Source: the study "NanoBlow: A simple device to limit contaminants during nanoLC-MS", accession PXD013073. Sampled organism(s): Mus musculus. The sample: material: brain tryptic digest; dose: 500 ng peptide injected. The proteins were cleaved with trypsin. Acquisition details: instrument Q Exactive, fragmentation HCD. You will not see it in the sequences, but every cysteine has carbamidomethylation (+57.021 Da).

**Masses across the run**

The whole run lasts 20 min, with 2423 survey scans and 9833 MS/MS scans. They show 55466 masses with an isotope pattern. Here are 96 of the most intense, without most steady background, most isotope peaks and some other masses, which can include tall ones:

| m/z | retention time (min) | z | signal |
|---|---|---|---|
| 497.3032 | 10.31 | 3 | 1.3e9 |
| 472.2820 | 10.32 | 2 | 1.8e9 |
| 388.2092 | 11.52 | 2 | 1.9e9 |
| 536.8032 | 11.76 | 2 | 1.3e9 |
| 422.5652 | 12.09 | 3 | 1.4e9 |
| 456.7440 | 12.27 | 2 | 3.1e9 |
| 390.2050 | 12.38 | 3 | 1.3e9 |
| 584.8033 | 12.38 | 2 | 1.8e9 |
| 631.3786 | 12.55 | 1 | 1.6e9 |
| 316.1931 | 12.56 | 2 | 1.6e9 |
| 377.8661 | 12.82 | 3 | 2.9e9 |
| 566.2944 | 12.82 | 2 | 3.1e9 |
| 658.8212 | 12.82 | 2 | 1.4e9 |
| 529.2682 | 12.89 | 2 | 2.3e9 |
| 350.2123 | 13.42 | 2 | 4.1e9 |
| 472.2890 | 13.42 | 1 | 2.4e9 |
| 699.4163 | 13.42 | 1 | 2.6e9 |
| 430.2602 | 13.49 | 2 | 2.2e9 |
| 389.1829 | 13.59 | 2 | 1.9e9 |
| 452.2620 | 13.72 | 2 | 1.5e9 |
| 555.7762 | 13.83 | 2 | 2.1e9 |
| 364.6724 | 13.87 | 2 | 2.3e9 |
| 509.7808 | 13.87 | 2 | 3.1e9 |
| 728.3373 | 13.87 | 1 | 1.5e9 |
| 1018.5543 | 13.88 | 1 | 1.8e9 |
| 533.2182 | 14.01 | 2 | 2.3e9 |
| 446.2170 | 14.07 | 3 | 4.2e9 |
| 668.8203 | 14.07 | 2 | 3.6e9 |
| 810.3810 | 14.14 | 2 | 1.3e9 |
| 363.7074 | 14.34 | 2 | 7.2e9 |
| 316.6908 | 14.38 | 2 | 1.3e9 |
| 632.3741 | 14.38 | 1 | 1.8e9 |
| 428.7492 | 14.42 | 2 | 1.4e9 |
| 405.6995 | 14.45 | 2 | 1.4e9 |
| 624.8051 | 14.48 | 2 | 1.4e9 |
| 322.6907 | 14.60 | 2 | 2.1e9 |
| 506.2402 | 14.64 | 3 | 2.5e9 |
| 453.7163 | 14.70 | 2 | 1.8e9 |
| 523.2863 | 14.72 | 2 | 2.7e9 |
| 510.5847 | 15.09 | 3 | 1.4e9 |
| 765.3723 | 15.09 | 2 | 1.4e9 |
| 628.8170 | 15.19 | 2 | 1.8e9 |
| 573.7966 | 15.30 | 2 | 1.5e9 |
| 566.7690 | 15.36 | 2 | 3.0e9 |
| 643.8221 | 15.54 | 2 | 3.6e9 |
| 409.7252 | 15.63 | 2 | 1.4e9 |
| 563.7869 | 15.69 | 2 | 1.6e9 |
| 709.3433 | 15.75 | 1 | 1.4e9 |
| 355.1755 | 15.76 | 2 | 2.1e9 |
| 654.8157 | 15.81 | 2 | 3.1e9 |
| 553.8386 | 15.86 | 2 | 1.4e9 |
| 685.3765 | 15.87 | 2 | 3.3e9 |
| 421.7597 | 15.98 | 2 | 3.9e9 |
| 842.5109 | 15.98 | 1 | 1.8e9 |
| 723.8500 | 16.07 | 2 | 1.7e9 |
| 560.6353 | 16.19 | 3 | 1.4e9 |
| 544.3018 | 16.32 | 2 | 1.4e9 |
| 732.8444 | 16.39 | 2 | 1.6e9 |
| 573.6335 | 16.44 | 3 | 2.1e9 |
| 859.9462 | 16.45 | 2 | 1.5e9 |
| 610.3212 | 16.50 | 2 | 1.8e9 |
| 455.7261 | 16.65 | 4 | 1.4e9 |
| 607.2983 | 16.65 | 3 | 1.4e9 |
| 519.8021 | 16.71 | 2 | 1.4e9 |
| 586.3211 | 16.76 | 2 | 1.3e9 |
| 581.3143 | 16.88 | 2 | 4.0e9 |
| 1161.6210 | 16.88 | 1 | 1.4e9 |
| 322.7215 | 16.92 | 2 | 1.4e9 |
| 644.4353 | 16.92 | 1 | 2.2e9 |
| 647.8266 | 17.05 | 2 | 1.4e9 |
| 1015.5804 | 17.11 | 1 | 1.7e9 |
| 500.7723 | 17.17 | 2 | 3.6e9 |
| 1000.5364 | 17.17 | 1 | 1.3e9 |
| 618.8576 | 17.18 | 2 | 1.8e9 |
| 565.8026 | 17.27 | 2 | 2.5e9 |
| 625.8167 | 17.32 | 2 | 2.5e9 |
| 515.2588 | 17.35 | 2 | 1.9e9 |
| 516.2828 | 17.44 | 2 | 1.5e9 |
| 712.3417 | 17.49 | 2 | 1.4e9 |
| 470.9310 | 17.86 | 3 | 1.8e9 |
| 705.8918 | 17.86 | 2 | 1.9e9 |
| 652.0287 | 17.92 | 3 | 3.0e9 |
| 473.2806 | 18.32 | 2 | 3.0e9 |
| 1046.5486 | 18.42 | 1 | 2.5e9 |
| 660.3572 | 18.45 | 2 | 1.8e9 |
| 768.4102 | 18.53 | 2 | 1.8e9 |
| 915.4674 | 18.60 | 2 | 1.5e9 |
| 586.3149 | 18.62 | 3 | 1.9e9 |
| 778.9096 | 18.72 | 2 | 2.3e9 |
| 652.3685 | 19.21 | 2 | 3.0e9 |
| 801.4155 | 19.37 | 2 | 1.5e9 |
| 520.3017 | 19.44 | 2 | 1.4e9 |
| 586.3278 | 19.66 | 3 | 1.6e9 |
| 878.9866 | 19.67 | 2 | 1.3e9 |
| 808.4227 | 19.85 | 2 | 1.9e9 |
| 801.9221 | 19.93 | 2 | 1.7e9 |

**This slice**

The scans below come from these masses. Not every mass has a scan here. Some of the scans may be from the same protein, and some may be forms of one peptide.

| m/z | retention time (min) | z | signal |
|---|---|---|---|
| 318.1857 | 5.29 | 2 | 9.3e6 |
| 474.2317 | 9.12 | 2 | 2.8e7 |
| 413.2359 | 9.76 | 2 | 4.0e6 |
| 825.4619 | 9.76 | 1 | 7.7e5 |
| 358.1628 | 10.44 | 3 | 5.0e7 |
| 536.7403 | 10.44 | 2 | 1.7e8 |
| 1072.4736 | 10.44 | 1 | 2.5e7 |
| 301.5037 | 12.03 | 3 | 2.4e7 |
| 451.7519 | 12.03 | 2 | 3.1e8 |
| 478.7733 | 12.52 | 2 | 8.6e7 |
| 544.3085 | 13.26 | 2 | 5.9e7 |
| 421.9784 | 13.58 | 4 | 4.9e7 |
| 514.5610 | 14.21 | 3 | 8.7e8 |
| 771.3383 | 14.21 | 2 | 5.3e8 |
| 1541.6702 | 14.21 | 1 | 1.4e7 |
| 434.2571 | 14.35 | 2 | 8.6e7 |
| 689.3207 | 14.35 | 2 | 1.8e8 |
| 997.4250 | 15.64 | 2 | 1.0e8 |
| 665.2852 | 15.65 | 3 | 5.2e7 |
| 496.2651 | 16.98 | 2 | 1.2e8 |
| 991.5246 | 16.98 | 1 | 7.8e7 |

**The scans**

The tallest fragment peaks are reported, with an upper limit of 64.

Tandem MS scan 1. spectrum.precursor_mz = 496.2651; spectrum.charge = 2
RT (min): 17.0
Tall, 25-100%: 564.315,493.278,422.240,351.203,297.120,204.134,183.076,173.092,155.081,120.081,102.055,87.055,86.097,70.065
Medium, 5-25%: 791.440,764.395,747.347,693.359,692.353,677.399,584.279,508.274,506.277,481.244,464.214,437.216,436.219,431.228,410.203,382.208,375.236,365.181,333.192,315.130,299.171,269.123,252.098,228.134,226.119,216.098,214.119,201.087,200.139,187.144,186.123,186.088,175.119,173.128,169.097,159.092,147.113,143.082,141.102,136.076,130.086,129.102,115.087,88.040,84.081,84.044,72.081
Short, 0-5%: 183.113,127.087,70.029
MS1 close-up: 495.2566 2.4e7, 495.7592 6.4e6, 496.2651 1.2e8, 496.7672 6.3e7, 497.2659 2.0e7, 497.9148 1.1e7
Best hit: EANLAAAFGK 99%
From: Dihydrolipoyl dehydrogenase, mitochondrial (Dld, O08749)
Peak assignments:
ion	m/z
immonium E-H2O	84.044
immonium K-NH3	84.081
immonium L/I	86.097
immonium N	87.055
a1	102.055
internal AA-CO	115.087
immonium F	120.081
y1-H2O	129.102
y1-NH3	130.086
internal AA	143.082
y1	147.113
a2	173.092
b2-H2O	183.076
internal AN	186.088
y2-H2O	186.123
internal NL-CO	200.139
b2	201.087
y2	204.134
internal AAA	214.119
internal NL	228.134
b3-H2O	297.120
internal ANL	299.171
b3	315.130
y3-H2O	333.192
y3	351.203
b4-H2O	410.203
y4	422.240
b5-H2O	481.244
y5	493.278
y6	564.315
y7	677.399
y8	791.440

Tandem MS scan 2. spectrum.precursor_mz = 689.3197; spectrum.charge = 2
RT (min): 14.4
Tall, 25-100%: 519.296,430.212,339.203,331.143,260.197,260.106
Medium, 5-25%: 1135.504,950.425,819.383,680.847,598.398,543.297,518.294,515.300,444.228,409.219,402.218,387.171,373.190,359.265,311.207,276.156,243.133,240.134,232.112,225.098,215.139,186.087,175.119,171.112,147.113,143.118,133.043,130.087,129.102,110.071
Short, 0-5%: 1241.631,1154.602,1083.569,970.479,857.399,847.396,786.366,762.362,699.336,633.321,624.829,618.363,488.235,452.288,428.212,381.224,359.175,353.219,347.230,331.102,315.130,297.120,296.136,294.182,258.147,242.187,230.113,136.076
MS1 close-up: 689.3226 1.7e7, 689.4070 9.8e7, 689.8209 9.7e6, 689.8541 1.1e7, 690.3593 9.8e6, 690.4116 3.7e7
Best hit: LEGQMGEDGNSIK 99%
From: Neural cell adhesion molecule 1 (Ncam1, P13595)
Peak assignments:
ion	m/z
y1-H2O	129.102
y1-NH3	130.087
y1	147.113
a2	215.139
y2-H2O	242.187
b2	243.133
y2	260.197
internal EGQ-H2O	297.120
internal EGQ	315.130
y3	347.230
b4	428.212
y5	518.294
y6	633.321
y7	762.362
y8	819.383
y9	950.425
y11	1135.504

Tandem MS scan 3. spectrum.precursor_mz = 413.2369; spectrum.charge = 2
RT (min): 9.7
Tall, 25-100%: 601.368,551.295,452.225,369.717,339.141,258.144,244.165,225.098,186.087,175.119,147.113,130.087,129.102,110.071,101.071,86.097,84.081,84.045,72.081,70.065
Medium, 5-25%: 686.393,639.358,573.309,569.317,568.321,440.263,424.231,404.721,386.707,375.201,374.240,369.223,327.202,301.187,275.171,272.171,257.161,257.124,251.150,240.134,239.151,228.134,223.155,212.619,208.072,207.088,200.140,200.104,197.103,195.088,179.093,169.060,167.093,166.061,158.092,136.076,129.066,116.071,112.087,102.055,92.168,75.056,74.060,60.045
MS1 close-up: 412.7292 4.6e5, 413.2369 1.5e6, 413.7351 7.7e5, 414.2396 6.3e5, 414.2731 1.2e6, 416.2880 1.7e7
Best hit: SHNIVQK 90%
From: Inositol 1,4,5-trisphosphate-gated calcium channel ITPR1 (Itpr1, P11881)
Peak assignments:
ion	m/z
a1	60.045
immonium V	72.081
immonium Q-NH3	84.045
immonium K-NH3	84.081
immonium L/I	86.097
immonium Q	101.071
immonium H	110.071
y1-H2O	129.102
y1-NH3	130.087
y1	147.113
a2	197.103
internal NI-CO	200.140
b2-H2O	207.088
b2	225.098
internal NI	228.134
y4^2+	244.165
y2-H2O	257.161
y2-NH3	258.144
y2	275.171
y5^2+	301.187
internal NIV	327.202
b3	339.141
y6^2+	369.717
y3	374.240
precursor-NH3^2+	404.721
a4	424.231
b4	452.225
b5	551.295
y5	601.368

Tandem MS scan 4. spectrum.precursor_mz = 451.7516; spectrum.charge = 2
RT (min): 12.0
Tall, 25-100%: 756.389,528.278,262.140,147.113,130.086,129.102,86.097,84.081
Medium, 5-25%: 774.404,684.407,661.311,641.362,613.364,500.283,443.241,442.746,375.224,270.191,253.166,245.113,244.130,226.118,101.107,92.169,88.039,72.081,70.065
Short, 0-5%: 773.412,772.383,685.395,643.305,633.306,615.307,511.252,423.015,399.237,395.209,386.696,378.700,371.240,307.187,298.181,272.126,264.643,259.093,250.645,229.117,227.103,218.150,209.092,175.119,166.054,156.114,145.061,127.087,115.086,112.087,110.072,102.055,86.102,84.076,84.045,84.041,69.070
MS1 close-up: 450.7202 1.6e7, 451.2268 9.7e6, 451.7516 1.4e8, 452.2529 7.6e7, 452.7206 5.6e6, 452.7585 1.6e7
Best hit: IREEIDK 99%
From: Septin-5 (Septin5, Q9Z2Q6)
Peak assignments:
ion	m/z
immonium E-H2O	84.045
immonium K-NH3	84.081
immonium L/I	86.097
immonium D	88.039
immonium K	101.107
immonium E	102.055
immonium R-NH3	112.087
y1-H2O	129.102
y1-NH3	130.086
y1	147.113
internal ID	229.117
y2-H2O	244.130
y2-NH3	245.113
b2-NH3	253.166
internal EE	259.093
y2	262.140
b4^2+	264.643
b2	270.191
a3	371.240
y3	375.224
b6^2+	378.700
y6-NH3^2+	386.696
y6^2+	395.209
b3	399.237
precursor-H2O^2+	442.746
precursor-NH3^2+	443.241
a4	500.283
b4-NH3	511.252
b4	528.278
a5	613.364
y5	633.306
b5	641.362
b6	756.389
y6-NH3	772.383

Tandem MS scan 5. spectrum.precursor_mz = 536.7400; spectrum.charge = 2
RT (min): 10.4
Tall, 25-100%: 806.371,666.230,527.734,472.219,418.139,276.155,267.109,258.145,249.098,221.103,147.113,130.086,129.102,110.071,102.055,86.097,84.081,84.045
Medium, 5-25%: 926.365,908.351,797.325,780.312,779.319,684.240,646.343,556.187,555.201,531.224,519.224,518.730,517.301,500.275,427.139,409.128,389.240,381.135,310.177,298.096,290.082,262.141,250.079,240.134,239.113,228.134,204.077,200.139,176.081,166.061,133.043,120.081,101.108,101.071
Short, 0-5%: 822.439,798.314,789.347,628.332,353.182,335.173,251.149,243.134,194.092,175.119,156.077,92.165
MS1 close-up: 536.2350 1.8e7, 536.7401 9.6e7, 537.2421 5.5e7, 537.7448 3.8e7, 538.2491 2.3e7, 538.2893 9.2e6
Best hit: EHCEQLEK 99%
From: Cytochrome b-c1 complex subunit 6, mitochondrial (Uqcrh, P99028)
Peak assignments:
ion	m/z
immonium E-H2O	84.045
immonium K-NH3	84.081
immonium L/I	86.097
immonium Q	101.071
immonium K	101.108
a1	102.055
immonium H	110.071
y1-H2O	129.102
y1-NH3	130.086
immonium C(cam)	133.043
y1	147.113
a2	239.113
internal LE	243.134
b2-H2O	249.098
y2-H2O	258.145
b2	267.109
y2	276.155
internal CE	290.082
internal HC	298.096
y3	389.240
b3-H2O	409.128
internal CEQ	418.139
b3	427.139
y7^2+	472.219
y4-NH3	500.275
y4	517.301
precursor-H2O^2+	527.734
internal CEQL	531.224
internal HCEQ	555.201
b4	556.187
y5-H2O	628.332
y5	646.343
b5-H2O	666.230
b5	684.240
b6-H2O	779.319
y6-NH3	789.347
b6	797.325
y6	806.371
b7-H2O	908.351
b7	926.365

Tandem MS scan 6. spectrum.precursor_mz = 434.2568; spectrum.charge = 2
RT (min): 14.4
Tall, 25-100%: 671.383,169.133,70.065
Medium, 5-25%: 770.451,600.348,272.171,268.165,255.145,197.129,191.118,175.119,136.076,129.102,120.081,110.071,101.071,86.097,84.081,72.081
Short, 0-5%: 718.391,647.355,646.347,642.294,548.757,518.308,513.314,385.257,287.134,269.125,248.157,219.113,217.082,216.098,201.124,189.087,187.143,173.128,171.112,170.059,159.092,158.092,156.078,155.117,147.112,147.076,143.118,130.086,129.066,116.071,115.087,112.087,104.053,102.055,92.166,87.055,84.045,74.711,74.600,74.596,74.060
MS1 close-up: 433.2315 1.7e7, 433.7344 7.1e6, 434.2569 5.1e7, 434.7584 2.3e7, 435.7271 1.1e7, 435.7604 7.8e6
Best hit: PVASQLPR 99%
From: Prohibitin 1 (Phb1, P67778)
Peak assignments:
ion	m/z
immonium P	70.065
immonium V	72.081
immonium Q-NH3	84.045
immonium L/I	86.097
immonium Q	101.071
immonium R-NH3	112.087
internal VA-CO	143.118
y1-NH3	158.092
a2	169.133
internal VA	171.112
y1	175.119
b2	197.129
internal SQ	216.098
y2-NH3	255.145
b3	268.165
internal ASQ-H2O	269.125
y2	272.171
internal ASQ	287.134
y3	385.257
y4	513.314
y5	600.348
y6	671.383
y7	770.451

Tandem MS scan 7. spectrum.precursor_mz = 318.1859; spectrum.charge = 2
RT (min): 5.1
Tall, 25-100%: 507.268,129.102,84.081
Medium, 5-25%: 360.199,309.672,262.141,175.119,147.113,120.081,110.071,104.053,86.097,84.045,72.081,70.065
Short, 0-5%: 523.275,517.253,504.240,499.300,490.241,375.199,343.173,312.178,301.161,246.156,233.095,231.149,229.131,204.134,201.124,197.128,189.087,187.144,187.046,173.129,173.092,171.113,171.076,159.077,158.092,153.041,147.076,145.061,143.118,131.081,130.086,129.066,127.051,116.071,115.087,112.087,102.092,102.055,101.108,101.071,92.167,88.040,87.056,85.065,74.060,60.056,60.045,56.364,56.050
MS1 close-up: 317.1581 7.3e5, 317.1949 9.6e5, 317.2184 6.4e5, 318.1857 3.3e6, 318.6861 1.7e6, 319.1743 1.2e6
Best hit: no peptide assigned

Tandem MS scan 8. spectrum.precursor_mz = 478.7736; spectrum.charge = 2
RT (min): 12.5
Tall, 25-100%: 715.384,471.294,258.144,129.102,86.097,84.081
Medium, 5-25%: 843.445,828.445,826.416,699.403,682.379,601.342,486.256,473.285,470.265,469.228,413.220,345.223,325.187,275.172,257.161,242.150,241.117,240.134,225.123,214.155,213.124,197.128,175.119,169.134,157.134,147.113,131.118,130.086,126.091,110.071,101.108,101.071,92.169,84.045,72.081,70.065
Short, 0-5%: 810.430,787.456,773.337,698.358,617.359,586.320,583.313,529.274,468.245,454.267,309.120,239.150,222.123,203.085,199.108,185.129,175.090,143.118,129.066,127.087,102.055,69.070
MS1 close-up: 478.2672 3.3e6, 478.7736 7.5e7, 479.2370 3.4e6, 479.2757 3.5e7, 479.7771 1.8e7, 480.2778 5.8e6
Best hit: KELDPVQK 99%
From: ATP synthase peripheral stalk subunit F6, mitochondrial (Atp5pf, P97450)
Peak assignments:
ion	m/z
immonium P	70.065
immonium V	72.081
immonium E-H2O	84.045
immonium K-NH3	84.081
immonium L/I	86.097
immonium Q	101.071
a1	101.108
immonium E	102.055
y1-H2O	129.102
y1-NH3	130.086
y1	147.113
internal PV-CO	169.134
internal PV	197.128
b2-H2O	240.134
b2-NH3	241.117
y2-H2O	257.161
b2	258.144
y2	275.172
internal PVQ	325.187
y4-NH3	454.267
b4-H2O	468.245
b4-NH3	469.228
precursor-NH3^2+	470.265
y4	471.294
b4	486.256
b5	583.313
y5	586.320
b6	682.379
y6	699.403
b7	810.430
y7	828.445

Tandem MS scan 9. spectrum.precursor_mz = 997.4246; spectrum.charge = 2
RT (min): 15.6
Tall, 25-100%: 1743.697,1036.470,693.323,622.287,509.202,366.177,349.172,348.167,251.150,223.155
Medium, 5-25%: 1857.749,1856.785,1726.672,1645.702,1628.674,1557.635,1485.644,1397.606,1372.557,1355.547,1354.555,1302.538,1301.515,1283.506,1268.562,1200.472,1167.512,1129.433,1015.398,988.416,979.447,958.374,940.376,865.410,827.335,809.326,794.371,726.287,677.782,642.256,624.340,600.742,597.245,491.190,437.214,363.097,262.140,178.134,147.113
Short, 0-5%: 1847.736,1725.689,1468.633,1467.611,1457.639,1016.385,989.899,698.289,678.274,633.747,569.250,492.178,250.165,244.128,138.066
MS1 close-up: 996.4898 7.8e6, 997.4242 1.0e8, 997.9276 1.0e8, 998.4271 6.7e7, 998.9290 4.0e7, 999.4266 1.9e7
Best hit: HLDACETMGNATAICSDK 99%
From: Plasma membrane calcium-transporting ATPase 2 (Atp2b2, Q9R0K7) (or a close relative)
Peak assignments:
ion	m/z
y1	147.113
a2	223.155
y2-H2O	244.128
b2	251.150
y2	262.140
b3-H2O	348.167
y3	349.172
internal CSD	363.097
b3	366.177
b4	437.214
y4-H2O	491.190
y4-NH3	492.178
y4	509.202
a5	569.250
b5	597.245
b11^2+	600.742
y5	622.287
b12-H2O^2+	642.256
b13-H2O^2+	677.782
b13-NH3^2+	678.274
y6	693.323
a6	698.289
b6	726.287
y7	794.371
b7-H2O	809.326
b7	827.335
y8	865.410
b8	958.374
y9	979.447
precursor-H2O^2+	988.416
b9	1015.398
y10	1036.470
b10	1129.433
y11	1167.512
b11	1200.472
y12	1268.562
b12-H2O	1283.506
b12	1301.515
b13-H2O	1354.555
b13-NH3	1355.547
b13	1372.557
y13	1397.606
b14	1485.644
y14	1557.635
y15	1628.674
y16-H2O	1725.689
y16-NH3	1726.672
y16	1743.697
b17	1847.736
y17	1856.785

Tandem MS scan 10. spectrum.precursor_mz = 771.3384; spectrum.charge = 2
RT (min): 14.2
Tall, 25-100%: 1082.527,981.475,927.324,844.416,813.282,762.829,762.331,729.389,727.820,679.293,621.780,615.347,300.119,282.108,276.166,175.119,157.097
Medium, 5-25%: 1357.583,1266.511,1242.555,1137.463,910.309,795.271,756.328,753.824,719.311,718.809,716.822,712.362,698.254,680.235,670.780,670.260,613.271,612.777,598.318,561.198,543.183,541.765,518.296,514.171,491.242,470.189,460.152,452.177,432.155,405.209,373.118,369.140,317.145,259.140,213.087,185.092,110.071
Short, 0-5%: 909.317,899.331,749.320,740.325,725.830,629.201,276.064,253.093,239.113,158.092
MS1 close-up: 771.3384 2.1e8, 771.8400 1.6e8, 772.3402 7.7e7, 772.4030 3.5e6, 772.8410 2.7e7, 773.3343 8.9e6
Best hit: SPDCTHDNPLETR 99%
From: Sodium/potassium-transporting ATPase subunit alpha-3 (Atp1a3, Q6PIC6)
Peak assignments:
ion	m/z
immonium H	110.071
a2	157.097
y1-NH3	158.092
y1	175.119
b2	185.092
internal PD	213.087
internal TH	239.113
internal HD	253.093
y2-NH3	259.140
internal DC	276.064
y2	276.166
b3-H2O	282.108
b3	300.119
internal PDC	373.118
y3	405.209
a4	432.155
b4	460.152
y8^2+	491.242
internal DCTH	514.171
y4	518.296
y9^2+	541.765
b5-H2O	543.183
b5	561.198
y5-NH3	598.318
y10-H2O^2+	612.777
y10-NH3^2+	613.271
y5	615.347
y10^2+	621.780
a6	670.260
y11-NH3^2+	670.780
y11^2+	679.293
b6	698.254
y6-NH3	712.362
y12-H2O^2+	718.809
y12-NH3^2+	719.311
y12^2+	727.820
y6	729.389
precursor-H2O^2+	762.331
precursor-NH3^2+	762.829
b7-H2O	795.271
b7	813.282
y7	844.416
a8	899.331
b8-H2O	909.317
b8	927.324
y8	981.475
y9	1082.527
b10	1137.463
y10	1242.555
b11	1266.511
y11	1357.583

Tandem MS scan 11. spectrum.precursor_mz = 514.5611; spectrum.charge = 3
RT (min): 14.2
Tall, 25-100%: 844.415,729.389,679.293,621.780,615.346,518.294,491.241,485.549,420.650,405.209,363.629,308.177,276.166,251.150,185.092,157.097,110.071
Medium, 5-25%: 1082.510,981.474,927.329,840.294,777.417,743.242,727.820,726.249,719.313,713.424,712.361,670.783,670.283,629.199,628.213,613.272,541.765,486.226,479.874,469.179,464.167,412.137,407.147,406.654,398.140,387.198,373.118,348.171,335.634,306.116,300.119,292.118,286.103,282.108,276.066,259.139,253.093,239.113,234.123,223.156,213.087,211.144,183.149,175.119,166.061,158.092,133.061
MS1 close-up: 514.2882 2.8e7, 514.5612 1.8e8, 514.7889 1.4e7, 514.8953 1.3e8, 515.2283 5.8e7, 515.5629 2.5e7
Same neutral mass as scan 10, at another charge and at about the same time. Shared peaks include scan 10's y6, y7, y8, y8^2+, y9^2+, y10^2+, y11^2+ and y12^2+.
Best hit: SPDCTHDNPLETR 99%
From: Sodium/potassium-transporting ATPase subunit alpha-3 (Atp1a3, Q6PIC6)
Peak assignments:
ion	m/z
immonium H	110.071
a2	157.097
y1-NH3	158.092
y1	175.119
internal PL-CO	183.149
b2	185.092
internal PL	211.144
internal PD	213.087
internal TH	239.113
internal HD	253.093
y2-NH3	259.139
internal DC	276.066
y2	276.166
b3-H2O	282.108
b3	300.119
y5^2+	308.177
internal PDC	373.118
y3-H2O	387.198
b7-H2O^2+	398.140
y3	405.209
b7^2+	407.147
b8^2+	464.167
y12^3+	485.549
y8^2+	491.241
y4	518.294
y9^2+	541.765
y10-NH3^2+	613.272
y5	615.346
y10^2+	621.780
y11-H2O^2+	670.283
y11-NH3^2+	670.783
y11^2+	679.293
y6-NH3	712.361
y12-NH3^2+	719.313
internal PDCTHD	726.249
y12^2+	727.820
y6	729.389
y7	844.415
b8	927.329
y8	981.474

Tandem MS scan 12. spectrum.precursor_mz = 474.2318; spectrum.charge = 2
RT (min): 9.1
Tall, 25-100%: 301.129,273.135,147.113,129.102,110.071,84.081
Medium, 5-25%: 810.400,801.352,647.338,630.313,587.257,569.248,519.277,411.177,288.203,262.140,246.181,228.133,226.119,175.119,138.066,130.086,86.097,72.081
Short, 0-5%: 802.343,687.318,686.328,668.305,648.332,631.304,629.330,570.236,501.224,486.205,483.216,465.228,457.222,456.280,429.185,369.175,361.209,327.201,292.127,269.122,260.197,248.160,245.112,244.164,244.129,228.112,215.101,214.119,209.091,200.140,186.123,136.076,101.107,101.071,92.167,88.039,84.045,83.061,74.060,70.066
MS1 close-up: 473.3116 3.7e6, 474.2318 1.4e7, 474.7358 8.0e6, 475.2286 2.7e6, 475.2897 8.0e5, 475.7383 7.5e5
Best hit: HYQGTVDK 99%
From: Syntaxin-binding protein 1 (Stxbp1, O08599)
Peak assignments:
ion	m/z
immonium V	72.081
immonium T	74.060
immonium Q-NH3	84.045
immonium K-NH3	84.081
immonium D	88.039
immonium Q	101.071
immonium K	101.107
immonium H	110.071
y1-H2O	129.102
y1-NH3	130.086
immonium Y	136.076
y1	147.113
internal VD	215.101
y2-H2O	244.129
y2-NH3	245.112
y2	262.140
a2	273.135
internal YQ	292.127
b2	301.129
y3	361.209
b3-H2O	411.177
b3	429.185
precursor-H2O^2+	465.228
b4	486.205
y5	519.277
b5-H2O	569.248
b5-NH3	570.236
b5	587.257
y6-H2O	629.330
y6-NH3	630.313
y6	647.338
b6	686.328
b7	801.352
y7	810.400

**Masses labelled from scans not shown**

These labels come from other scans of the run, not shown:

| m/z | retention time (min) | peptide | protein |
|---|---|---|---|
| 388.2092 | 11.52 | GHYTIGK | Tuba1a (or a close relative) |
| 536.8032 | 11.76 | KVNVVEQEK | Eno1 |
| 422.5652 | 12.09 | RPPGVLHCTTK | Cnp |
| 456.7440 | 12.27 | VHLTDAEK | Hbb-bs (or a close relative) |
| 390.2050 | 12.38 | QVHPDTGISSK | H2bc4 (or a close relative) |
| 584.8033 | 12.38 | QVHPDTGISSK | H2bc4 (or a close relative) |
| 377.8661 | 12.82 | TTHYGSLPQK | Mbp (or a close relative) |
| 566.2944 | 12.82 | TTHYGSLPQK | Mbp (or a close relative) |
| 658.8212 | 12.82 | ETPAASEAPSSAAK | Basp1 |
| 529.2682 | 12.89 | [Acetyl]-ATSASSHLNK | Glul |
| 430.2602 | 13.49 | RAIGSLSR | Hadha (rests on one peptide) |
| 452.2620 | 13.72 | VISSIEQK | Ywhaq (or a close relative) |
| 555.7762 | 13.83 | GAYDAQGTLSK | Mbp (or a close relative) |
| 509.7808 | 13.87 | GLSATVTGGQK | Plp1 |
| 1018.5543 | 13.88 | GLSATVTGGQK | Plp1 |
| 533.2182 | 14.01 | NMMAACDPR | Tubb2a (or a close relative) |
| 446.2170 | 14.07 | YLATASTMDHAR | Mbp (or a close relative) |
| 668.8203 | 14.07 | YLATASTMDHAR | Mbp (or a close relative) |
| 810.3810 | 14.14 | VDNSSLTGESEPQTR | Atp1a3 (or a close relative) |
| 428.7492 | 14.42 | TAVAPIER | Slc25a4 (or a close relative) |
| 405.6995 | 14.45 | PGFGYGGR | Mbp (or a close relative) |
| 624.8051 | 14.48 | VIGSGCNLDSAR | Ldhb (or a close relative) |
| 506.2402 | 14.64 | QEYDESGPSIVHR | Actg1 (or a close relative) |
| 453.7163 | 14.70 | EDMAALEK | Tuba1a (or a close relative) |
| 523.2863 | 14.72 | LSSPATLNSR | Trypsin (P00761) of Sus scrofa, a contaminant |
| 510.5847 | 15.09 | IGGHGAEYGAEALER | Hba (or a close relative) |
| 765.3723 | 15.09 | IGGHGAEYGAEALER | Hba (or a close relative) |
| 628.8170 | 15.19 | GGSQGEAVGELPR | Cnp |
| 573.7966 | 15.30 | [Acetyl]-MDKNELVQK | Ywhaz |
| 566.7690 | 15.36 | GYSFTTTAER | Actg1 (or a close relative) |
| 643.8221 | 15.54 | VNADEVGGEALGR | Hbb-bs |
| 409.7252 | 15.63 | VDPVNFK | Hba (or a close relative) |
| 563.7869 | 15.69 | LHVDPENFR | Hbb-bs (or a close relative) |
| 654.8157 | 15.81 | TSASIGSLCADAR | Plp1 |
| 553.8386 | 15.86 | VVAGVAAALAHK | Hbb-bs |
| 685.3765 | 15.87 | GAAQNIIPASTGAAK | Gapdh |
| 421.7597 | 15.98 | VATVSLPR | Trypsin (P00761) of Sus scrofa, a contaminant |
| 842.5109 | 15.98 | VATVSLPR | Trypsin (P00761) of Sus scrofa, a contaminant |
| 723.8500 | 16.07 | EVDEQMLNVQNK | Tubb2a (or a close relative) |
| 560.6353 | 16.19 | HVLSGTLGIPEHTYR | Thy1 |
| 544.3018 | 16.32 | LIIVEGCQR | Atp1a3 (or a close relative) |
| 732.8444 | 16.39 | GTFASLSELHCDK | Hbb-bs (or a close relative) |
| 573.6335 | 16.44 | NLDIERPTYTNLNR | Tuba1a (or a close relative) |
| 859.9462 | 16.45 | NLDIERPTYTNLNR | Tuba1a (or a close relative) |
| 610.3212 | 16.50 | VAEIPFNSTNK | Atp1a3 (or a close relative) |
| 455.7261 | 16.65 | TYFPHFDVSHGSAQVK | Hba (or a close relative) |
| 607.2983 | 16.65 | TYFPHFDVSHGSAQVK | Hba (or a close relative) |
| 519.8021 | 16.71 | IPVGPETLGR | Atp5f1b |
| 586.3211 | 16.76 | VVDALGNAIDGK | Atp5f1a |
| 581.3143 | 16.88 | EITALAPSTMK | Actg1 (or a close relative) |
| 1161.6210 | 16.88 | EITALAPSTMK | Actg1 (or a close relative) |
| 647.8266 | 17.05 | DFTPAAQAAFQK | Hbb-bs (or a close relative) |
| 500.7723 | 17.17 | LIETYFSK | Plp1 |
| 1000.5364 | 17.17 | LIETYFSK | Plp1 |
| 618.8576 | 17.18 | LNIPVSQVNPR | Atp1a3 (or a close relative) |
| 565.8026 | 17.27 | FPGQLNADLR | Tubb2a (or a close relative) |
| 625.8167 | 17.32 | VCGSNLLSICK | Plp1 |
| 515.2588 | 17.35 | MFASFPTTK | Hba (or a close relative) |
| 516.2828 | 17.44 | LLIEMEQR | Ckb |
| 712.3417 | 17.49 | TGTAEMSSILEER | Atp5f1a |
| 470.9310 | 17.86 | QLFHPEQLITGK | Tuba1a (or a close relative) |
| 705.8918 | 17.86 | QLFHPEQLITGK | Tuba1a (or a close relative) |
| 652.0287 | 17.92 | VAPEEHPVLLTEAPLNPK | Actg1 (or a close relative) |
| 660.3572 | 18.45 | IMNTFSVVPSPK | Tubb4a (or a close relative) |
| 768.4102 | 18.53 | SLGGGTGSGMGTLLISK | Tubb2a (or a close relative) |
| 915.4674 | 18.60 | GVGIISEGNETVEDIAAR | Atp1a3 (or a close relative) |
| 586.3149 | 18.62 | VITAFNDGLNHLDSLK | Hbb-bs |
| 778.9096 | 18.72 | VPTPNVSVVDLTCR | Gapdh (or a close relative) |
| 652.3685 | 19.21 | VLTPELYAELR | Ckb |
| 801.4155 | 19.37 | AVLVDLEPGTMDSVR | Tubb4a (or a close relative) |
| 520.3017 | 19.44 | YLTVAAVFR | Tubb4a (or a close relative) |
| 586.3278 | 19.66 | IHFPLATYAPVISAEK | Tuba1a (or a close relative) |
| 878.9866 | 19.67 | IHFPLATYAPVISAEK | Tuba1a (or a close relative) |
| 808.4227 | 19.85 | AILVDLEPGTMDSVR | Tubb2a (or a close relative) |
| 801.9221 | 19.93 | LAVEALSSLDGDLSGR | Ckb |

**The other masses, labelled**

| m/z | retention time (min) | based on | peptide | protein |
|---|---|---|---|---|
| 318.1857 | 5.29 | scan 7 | unknown | - |
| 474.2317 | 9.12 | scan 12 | HYQGTVDK | Stxbp1 |
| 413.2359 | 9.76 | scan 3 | SHNIVQK | Itpr1 |
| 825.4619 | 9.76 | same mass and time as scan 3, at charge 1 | SHNIVQK | Itpr1 |
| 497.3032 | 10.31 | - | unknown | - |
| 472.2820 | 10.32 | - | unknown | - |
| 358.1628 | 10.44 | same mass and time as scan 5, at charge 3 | EHCEQLEK | Uqcrh |
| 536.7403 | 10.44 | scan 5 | EHCEQLEK | Uqcrh |
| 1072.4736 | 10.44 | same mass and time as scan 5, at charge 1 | EHCEQLEK | Uqcrh |
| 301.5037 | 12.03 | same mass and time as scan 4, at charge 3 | IREEIDK | Septin5 |
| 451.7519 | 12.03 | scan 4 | IREEIDK | Septin5 |
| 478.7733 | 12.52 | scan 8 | KELDPVQK | Atp5pf |
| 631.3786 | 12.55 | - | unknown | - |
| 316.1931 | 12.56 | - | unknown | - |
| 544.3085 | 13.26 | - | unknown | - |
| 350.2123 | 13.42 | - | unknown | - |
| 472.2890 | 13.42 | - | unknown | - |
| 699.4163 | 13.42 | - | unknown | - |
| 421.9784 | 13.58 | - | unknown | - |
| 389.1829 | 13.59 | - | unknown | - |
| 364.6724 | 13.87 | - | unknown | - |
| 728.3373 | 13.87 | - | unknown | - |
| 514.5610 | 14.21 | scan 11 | SPDCTHDNPLETR | Atp1a3 |
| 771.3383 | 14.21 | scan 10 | SPDCTHDNPLETR | Atp1a3 |
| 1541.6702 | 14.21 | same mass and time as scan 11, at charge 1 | SPDCTHDNPLETR | Atp1a3 |
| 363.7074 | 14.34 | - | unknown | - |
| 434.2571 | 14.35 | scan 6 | PVASQLPR | Phb1 |
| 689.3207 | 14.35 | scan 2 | LEGQMGEDGNSIK | Ncam1 |
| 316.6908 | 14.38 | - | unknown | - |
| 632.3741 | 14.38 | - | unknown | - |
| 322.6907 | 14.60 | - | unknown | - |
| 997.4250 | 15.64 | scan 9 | HLDACETMGNATAICSDK | Atp2b2 (or a close relative) |
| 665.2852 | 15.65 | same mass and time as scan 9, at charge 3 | HLDACETMGNATAICSDK | Atp2b2 (or a close relative) |
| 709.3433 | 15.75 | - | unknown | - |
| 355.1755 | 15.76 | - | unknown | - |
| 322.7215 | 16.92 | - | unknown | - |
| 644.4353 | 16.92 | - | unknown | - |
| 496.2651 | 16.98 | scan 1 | EANLAAAFGK | Dld |
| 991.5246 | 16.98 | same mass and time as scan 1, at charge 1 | EANLAAAFGK | Dld |
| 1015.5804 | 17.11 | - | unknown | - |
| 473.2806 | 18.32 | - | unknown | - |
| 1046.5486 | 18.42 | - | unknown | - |